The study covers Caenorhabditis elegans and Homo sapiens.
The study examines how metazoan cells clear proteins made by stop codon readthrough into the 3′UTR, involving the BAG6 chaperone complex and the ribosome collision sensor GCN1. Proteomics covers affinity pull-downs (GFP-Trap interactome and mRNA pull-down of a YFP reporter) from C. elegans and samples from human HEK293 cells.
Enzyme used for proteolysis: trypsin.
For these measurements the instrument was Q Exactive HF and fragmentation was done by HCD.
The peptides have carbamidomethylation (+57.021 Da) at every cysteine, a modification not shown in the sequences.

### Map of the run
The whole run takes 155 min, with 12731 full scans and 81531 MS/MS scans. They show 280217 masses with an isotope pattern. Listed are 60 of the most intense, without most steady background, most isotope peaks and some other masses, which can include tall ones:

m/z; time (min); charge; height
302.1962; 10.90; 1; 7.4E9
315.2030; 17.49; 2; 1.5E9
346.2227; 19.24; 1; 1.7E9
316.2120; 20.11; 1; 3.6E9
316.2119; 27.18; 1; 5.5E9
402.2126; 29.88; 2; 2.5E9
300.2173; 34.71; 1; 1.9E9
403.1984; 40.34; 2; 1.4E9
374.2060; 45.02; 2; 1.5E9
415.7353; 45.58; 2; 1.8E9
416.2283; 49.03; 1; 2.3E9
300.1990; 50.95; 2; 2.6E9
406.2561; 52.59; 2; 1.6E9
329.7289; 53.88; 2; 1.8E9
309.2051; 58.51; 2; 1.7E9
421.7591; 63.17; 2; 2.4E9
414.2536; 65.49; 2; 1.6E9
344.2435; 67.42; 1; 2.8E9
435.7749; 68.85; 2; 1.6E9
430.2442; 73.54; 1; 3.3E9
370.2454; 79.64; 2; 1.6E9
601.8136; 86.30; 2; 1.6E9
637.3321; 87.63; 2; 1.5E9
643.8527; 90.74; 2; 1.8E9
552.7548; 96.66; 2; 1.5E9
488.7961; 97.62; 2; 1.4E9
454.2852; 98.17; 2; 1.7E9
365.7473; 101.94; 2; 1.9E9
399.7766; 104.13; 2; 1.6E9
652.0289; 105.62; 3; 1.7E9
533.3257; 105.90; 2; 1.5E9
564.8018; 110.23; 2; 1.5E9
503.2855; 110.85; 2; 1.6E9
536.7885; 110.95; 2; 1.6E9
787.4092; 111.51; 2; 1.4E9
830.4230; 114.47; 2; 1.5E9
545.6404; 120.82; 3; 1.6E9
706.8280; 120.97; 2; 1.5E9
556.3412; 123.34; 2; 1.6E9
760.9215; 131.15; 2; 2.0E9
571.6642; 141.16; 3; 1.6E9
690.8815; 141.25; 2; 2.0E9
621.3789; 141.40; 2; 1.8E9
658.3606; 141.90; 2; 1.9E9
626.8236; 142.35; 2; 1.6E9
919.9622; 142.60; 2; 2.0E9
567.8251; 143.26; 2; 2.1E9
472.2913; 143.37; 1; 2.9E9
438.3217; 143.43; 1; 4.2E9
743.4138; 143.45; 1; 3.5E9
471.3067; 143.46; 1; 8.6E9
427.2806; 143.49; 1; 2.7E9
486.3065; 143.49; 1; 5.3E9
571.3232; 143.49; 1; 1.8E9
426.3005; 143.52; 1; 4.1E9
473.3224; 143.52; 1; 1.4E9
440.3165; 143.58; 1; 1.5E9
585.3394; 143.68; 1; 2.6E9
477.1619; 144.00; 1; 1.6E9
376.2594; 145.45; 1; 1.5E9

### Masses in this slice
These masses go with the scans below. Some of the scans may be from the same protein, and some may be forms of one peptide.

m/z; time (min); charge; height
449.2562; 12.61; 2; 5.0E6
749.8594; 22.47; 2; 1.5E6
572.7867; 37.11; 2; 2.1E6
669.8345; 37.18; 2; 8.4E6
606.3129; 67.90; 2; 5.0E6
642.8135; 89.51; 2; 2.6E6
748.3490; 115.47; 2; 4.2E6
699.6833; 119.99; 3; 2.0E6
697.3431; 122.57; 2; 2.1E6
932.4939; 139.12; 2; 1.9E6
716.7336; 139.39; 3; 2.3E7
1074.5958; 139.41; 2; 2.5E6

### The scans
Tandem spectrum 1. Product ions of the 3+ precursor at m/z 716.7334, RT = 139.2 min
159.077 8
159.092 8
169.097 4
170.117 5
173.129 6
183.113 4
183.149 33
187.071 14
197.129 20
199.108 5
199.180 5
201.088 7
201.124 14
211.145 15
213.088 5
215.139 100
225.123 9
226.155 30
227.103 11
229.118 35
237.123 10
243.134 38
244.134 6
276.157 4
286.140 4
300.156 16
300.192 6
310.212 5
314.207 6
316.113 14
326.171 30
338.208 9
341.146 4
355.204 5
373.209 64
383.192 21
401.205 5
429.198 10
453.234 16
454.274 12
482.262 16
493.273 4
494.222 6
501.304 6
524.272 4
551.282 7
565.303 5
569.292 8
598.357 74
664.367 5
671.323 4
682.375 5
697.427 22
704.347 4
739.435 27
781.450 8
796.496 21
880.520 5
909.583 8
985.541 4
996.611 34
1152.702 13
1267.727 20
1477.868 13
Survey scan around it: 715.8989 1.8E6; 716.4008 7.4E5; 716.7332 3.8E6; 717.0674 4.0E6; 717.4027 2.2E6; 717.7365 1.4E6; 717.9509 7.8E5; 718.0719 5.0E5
Matches:
#1 EIIDAEPIDGVSIVVPKPEK, 0.99
Labelled peaks:
276.157 → y2
373.209 → y3
501.304 → y4
598.357 → y5
697.427 → y6
796.496 → y7
909.583 → y8
996.611 → y9
1152.702 → y11
1267.727 → y12
1477.868 → y14
739.435 → y14++
243.134 → b2
671.323 → b6
225.123 → b2-H2O
338.208 → b3-H2O
453.234 → b4-H2O
524.272 → b5-H2O
215.139 → a2
159.077 → int(DA-CO)
173.129 → int(SI-CO)
183.113 → int(SI-H2O)
183.149 → int(PI-CO)
187.071 → int(DA)
197.129 → int(VP)
199.108 → int(EP-CO)
201.088 → int(AE)
201.124 → int(SI)
211.145 → int(PI)
226.155 → int(PK)
227.103 → int(EP)
229.118 → int(ID)
286.140 → int(IDG)
300.156 → int(IDA)
300.192 → int(VSI)
316.113 → int(DAE)
326.171 → int(PID)
383.192 → int(PIDG)
429.198 → int(IDAE)
482.262 → int(PIDGV)
569.292 → int(PIDGVS)

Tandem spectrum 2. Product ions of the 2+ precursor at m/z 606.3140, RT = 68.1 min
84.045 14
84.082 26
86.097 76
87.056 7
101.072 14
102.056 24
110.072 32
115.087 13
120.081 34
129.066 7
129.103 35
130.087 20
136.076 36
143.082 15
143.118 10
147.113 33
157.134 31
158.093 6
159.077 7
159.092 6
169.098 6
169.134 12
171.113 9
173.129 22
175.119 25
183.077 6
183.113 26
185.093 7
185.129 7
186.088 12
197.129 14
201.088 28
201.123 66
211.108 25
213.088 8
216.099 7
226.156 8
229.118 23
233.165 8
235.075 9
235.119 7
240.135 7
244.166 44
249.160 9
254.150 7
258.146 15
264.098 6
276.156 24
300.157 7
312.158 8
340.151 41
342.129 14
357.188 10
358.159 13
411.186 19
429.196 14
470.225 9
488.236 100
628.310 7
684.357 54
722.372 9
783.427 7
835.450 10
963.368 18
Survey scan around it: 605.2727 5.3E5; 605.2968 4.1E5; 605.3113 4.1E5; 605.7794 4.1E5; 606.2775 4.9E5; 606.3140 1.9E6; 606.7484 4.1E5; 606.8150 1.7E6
Matches:
#1 EVEAVPVPDEK, 0.99
Labelled peaks:
147.113 → y1
276.156 → y2
488.236 → y4
684.357 → y6
783.427 → y7
229.118 → b2
358.159 → b3
429.196 → b4
129.103 → y1-H2O
130.087 → y1-NH3
258.146 → y2-H2O
470.225 → y4-H2O
211.108 → b2-H2O
340.151 → b3-H2O
411.186 → b4-H2O
102.056 → a1
201.123 → a2
300.157 → int(VEA)
312.158 → int(VPD)
342.129 → int(PDE)
84.045 → imm E-H2O
84.082 → imm K-NH3

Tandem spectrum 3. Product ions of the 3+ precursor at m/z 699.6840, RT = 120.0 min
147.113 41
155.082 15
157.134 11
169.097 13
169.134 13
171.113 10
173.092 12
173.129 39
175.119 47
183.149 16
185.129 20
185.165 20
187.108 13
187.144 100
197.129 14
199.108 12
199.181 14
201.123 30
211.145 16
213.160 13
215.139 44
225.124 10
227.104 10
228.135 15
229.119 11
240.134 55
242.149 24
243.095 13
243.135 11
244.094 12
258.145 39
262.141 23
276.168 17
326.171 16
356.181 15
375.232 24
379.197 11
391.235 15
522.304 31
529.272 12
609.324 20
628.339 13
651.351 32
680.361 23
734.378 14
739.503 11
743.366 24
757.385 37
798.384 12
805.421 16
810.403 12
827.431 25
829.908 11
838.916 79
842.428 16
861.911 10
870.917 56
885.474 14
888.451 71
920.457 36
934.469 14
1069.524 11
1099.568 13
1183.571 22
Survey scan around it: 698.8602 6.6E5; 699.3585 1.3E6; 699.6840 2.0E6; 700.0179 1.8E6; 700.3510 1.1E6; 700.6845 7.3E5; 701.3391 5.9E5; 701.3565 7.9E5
Matches:
#1 GSIVGSRLDVDEAM[Oxidation]EFVTR, 0.99
Labelled peaks:
175.119 → y1
276.168 → y2
375.232 → y3
522.304 → y4
651.351 → y5
326.171 → y5++
798.384 → y6
870.917 → y15++
920.457 → y16++
258.145 → b3
885.474 → b9
1099.568 → b11
861.911 → b16++
805.421 → y7-CH4SO
934.469 → y8-CH4SO
838.916 → y15-CH4SO++
888.451 → y16-CH4SO++
240.134 → b3-H2O

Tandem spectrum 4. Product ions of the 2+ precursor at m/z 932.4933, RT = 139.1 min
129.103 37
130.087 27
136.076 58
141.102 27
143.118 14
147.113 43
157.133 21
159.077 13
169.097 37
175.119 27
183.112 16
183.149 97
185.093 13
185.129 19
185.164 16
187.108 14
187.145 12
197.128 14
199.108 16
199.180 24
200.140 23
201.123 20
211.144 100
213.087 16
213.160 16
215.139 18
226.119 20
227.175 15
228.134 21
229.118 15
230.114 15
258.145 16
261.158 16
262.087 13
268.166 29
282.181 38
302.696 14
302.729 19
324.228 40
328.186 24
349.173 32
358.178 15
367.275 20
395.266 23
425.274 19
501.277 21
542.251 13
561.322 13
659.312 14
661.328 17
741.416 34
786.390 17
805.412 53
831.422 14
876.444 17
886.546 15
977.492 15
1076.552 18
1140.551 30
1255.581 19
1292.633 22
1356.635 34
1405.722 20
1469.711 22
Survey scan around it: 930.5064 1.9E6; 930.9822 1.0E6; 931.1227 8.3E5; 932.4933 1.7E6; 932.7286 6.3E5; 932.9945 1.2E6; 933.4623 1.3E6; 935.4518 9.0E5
Matches:
#1 IAPILTDYTAPM[Oxidation]IVSDK, 0.99
Labelled peaks:
147.113 → y1
349.173 → y3
561.322 → y5
805.412 → y7
876.444 → y8
977.492 → y9
1140.551 → y10
1255.581 → y11
1356.635 → y12
1469.711 → y13
185.129 → b2
282.181 → b3
395.266 → b4
129.103 → y1-H2O
130.087 → y1-NH3
741.416 → y7-CH4SO
1292.633 → y12-CH4SO
1405.722 → y13-CH4SO
831.422 → y15-H2O++
157.133 → a2
324.228 → int(PIL)
358.178 → int(PM[Oxidation]I)
425.274 → int(PILT)
136.076 → imm Y

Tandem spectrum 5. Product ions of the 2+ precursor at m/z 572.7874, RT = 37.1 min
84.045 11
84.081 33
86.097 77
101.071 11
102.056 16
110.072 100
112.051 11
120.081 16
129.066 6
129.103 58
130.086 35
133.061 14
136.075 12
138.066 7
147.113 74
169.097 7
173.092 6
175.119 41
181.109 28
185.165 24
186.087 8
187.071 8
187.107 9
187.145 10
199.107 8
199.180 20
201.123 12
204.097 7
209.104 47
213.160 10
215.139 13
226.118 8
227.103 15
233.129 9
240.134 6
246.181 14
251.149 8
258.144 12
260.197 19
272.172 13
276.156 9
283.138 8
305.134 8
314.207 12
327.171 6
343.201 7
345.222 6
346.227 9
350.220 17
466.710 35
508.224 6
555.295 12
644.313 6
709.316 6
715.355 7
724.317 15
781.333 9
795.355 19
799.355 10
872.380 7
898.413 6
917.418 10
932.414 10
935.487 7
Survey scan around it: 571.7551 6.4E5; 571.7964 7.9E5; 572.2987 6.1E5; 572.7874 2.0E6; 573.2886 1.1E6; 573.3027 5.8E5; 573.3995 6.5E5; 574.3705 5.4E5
Matches:
#1 VIHAFGDEEK, 0.98
Labelled peaks:
147.113 → y1
276.156 → y2
724.317 → y6
795.355 → y7
932.414 → y8
466.710 → y8++
213.160 → b2
350.220 → b3
129.103 → y1-H2O
130.086 → y1-NH3
258.144 → y2-H2O
185.165 → a2
181.109 → int(HA-CO)
209.104 → int(HA)
251.149 → int(IH)
84.045 → imm E-H2O
84.081 → imm K-NH3
86.097 → imm L/I
102.056 → imm E
110.072 → imm H
120.081 → imm F

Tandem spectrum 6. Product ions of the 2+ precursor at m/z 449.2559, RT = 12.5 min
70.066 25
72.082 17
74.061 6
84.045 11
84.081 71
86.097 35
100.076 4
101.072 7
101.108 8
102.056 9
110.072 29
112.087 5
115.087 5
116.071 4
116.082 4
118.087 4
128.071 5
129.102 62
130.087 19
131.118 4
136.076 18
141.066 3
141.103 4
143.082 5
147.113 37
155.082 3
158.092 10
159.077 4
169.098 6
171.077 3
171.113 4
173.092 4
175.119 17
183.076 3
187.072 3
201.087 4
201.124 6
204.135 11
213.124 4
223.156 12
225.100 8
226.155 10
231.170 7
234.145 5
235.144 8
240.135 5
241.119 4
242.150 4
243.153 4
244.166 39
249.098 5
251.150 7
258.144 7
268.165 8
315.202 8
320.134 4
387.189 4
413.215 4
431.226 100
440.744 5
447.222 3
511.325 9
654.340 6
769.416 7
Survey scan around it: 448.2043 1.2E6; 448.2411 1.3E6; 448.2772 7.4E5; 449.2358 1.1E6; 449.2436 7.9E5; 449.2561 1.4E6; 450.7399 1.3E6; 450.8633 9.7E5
Matches:
#1 KEEPVAPK, 0.99
Labelled peaks:
147.113 → y1
244.166 → y2
315.202 → y3
511.325 → y5
769.416 → y7
258.144 → b2
387.189 → b3
654.340 → b6
129.102 → y1-H2O
130.087 → y1-NH3
226.155 → y2-H2O
240.135 → b2-H2O
241.119 → b2-NH3
101.108 → a1
440.744 → precursor-NH3++
268.165 → int(PVA)
70.066 → imm P
72.082 → imm V
84.045 → imm E-H2O
84.081 → imm K-NH3
102.056 → imm E

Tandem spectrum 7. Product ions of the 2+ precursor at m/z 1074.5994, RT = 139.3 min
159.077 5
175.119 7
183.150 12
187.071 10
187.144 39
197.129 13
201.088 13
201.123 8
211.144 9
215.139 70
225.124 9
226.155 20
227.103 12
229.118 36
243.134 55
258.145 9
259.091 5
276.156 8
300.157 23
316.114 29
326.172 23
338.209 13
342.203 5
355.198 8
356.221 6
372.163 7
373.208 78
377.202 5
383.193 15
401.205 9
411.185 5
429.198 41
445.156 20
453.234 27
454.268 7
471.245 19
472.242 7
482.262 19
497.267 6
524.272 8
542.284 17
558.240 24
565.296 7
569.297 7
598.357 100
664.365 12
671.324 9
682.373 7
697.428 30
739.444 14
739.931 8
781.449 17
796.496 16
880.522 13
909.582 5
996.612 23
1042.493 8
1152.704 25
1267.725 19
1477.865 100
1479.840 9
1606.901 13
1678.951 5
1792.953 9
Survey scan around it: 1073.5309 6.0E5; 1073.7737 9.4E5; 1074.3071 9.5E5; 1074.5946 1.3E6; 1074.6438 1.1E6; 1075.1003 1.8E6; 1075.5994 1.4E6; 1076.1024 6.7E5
The same neutral mass as scan 1, at another charge and at about the same time. Shared peaks include that scan's y6, y7, y8, y9, y11, y12, y14 and y14++.
Matches:
#1 EIIDAEPIDGVSIVVPKPEK, 0.99
Labelled peaks:
276.156 → y2
373.208 → y3
598.357 → y5
697.428 → y6
796.496 → y7
909.582 → y8
996.612 → y9
1152.704 → y11
1267.725 → y12
1477.865 → y14
739.444 → y14++
1606.901 → y15
1792.953 → y17
243.134 → b2
356.221 → b3
471.245 → b4
542.284 → b5
671.324 → b6
258.145 → y2-H2O
355.198 → y3-H2O
225.124 → b2-H2O
338.209 → b3-H2O
453.234 → b4-H2O
524.272 → b5-H2O
215.139 → a2
159.077 → int(DA-CO)
183.150 → int(PI-CO)
187.071 → int(DA)
197.129 → int(VP)
201.088 → int(AE)
201.123 → int(SI)
211.144 → int(PI)
226.155 → int(PK)
227.103 → int(EP)
229.118 → int(ID)
300.157 → int(IDA)
316.114 → int(DAE)
326.172 → int(PID)
342.203 → int(IID)
383.193 → int(PIDG)
429.198 → int(IDAE)
482.262 → int(PIDGV)
569.297 → int(PIDGVS)

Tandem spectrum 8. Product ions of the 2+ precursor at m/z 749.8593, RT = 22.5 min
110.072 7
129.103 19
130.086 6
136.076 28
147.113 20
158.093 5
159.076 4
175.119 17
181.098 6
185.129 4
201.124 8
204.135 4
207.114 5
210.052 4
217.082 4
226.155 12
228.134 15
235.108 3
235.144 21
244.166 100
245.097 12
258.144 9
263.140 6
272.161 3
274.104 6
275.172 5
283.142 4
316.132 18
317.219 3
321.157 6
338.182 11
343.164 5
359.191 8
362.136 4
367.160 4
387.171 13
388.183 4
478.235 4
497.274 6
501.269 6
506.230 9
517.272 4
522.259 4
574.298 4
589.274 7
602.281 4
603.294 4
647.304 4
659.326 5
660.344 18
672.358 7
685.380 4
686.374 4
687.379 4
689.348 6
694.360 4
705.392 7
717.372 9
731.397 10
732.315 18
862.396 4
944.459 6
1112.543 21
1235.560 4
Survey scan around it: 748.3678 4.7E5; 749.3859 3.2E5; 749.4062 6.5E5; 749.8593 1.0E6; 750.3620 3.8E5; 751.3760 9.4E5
Matches:
#1 PM[Oxidation]AAPAGGAGGAGGAGGAGK, 0.75
#2 P[Oxidation]MAAPAGGAGGAGGAGGAGK, 0.10
Labelled peaks under the best match:
147.113 → y1
204.135 → y2
275.172 → y3
517.272 → y7
574.298 → y8
944.459 → y14
1112.543 → y16
245.097 → b2
316.132 → b3
387.171 → b4
129.103 → y1-H2O
130.086 → y1-NH3
258.144 → y3-NH3
343.164 → y10-NH3++
181.098 → b2-CH4SO
283.142 → int(PAGG)

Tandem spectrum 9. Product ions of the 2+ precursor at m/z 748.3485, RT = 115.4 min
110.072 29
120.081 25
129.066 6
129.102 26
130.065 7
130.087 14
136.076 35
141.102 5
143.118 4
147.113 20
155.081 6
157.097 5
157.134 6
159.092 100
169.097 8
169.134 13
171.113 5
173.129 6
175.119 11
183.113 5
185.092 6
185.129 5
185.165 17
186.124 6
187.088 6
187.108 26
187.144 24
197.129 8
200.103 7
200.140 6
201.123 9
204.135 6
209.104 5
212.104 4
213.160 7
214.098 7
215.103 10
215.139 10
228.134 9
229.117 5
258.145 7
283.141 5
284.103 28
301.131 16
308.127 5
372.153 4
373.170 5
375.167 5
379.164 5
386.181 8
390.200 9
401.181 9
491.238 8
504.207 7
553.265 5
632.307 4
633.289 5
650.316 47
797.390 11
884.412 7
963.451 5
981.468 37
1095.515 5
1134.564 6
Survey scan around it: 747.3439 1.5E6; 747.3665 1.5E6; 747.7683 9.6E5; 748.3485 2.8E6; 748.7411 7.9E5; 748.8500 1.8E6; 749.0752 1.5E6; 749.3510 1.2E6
Matches:
#1 DVWNPSFPYNEK, 0.99
Labelled peaks:
147.113 → y1
390.200 → y3
553.265 → y4
650.316 → y5
797.390 → y6
884.412 → y7
981.468 → y8
491.238 → y8++
1095.515 → y9
215.103 → b2
401.181 → b3
129.102 → y1-H2O
130.087 → y1-NH3
258.145 → y2-H2O
373.170 → y3-NH3
632.307 → y5-H2O
633.289 → y5-NH3
963.451 → y8-H2O
187.108 → a2
157.097 → int(PS-CO)
185.092 → int(PS)
212.104 → int(NP)
301.131 → int(WN)
375.167 → int(PYN)
504.207 → int(PYNE)
120.081 → imm F
136.076 → imm Y
159.092 → imm W

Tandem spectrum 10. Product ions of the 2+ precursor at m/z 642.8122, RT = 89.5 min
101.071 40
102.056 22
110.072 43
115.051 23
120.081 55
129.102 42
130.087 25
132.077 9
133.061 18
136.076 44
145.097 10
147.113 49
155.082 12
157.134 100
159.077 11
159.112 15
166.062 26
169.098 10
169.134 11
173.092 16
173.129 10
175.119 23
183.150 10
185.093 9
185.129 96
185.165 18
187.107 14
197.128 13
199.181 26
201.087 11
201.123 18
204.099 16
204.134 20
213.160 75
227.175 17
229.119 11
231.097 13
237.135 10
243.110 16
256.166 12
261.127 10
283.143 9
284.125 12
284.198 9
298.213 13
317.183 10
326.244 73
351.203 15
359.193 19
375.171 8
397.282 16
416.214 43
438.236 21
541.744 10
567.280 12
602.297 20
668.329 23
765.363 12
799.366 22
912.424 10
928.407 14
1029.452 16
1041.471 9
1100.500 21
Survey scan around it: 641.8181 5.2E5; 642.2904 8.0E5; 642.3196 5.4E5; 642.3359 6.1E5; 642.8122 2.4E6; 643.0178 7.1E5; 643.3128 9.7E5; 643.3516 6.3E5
Matches:
#1 ALATEMTESFGK, 0.99
Labelled peaks:
147.113 → y1
204.134 → y2
351.203 → y3
438.236 → y4
567.280 → y5
668.329 → y6
799.366 → y7
928.407 → y8
1029.452 → y9
1100.500 → y10
185.129 → b2
256.166 → b3
129.102 → y1-H2O
130.087 → y1-NH3
187.107 → y2-NH3
541.744 → y10-H2O++
157.134 → a2
102.056 → imm E
120.081 → imm F

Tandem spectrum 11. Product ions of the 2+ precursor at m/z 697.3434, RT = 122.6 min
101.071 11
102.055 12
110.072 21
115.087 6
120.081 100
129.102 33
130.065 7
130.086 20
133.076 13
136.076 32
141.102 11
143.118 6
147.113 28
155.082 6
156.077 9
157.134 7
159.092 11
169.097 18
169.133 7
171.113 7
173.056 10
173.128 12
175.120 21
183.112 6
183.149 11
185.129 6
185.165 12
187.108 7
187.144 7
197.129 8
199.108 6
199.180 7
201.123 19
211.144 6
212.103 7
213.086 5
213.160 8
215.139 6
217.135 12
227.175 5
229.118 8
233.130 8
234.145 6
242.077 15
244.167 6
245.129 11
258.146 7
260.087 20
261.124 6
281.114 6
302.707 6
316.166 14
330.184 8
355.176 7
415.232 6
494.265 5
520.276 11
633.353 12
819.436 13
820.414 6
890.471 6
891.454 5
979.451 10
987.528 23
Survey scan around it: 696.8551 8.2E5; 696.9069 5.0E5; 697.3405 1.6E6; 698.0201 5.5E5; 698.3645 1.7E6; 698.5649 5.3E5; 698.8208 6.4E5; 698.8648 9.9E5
Matches:
#1 DGSFPAWLSGTQK, 0.99
Labelled peaks:
147.113 → y1
520.276 → y5
633.353 → y6
819.436 → y7
890.471 → y8
987.528 → y9
494.265 → y9++
173.056 → b2
260.087 → b3
129.102 → y1-H2O
130.086 → y1-NH3
258.146 → y2-NH3
415.232 → y4-H2O
242.077 → b3-H2O
316.166 → int(FPA)
355.176 → int(PAW)
101.071 → imm Q
120.081 → imm F
159.092 → imm W

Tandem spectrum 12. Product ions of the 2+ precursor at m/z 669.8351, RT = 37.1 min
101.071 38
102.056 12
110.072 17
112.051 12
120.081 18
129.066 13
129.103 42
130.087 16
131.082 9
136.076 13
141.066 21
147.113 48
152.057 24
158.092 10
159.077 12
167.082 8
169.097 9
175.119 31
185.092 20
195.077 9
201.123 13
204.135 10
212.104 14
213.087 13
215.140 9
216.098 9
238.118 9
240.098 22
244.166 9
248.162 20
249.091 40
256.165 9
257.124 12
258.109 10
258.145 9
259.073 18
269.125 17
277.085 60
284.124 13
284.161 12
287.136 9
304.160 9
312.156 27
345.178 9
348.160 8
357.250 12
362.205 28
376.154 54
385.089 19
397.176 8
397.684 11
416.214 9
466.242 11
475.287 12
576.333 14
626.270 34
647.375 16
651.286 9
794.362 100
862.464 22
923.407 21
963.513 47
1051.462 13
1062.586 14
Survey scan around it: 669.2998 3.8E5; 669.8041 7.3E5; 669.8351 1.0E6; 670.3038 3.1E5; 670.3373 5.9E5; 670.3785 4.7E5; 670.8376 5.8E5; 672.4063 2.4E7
Matches:
#1 M[Oxidation]EVTSQATINTK, 0.99
Labelled peaks:
147.113 → y1
248.162 → y2
362.205 → y3
475.287 → y4
576.333 → y5
647.375 → y6
862.464 → y8
963.513 → y9
1062.586 → y10
277.085 → b2
376.154 → b3
129.103 → y1-H2O
130.087 → y1-NH3
345.178 → y3-NH3
213.087 → b2-CH4SO
259.073 → b2-H2O
312.156 → b3-CH4SO
249.091 → a2
348.160 → a3
269.125 → int(SQA-H2O)
287.136 → int(SQA)
416.214 → int(VTSQ)
101.071 → imm Q
102.056 → imm E

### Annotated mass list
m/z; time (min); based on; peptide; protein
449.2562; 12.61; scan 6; KEEPVAPK; Uncharacterized protein (Q9NAC9)
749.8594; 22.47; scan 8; PM[Oxidation]AAPAGGAGGAGGAGGAGK (site uncertain); Uncharacterized protein (Q9NAC9)
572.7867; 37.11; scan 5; VIHAFGDEEK; Activating signal cointegrator 1 complex subunit 3 (Q9XWI1)
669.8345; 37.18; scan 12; M[Oxidation]EVTSQATINTK; C49H3.3
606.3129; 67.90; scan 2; EVEAVPVPDEK; Copper transport protein (Q6BEW1)
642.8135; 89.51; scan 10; ALATEMTESFGK; Activating signal cointegrator 1 complex subunit 3 (Q9XWI1)
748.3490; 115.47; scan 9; DVWNPSFPYNEK; hpo-35
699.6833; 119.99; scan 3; GSIVGSRLDVDEAM[Oxidation]EFVTR; adh-1
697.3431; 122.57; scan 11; DGSFPAWLSGTQK; C49H3.3
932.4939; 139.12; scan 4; IAPILTDYTAPM[Oxidation]IVSDK; hpo-35
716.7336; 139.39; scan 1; EIIDAEPIDGVSIVVPKPEK; nol-16
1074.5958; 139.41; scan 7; EIIDAEPIDGVSIVVPKPEK; nol-16

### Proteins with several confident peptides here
- Scans 4 and 9: 2 peptides of PB1 domain-containing protein (hpo-35, Q93726). These scans cover residues 193-209 and 294-305 of its 738 residues.
- Scans 5 and 10: 2 peptides of Activating signal cointegrator 1 complex subunit 3 (CELE_Y54E2A.4, Q9XWI1). These scans cover residues 190-199 and 377-388 of its 2017 residues.
- Scans 6 and 8: 2 peptides of Uncharacterized protein (CELE_Y53F4A.2, Q9NAC9). These scans cover residues 37-56 and 72-79 of its 93 residues.
- Scans 11 and 12: 2 peptides of UPF0642 protein YBL028C (C49H3.3, Q9GYQ6). These scans cover residues 58-69 and 75-87 of its 109 residues.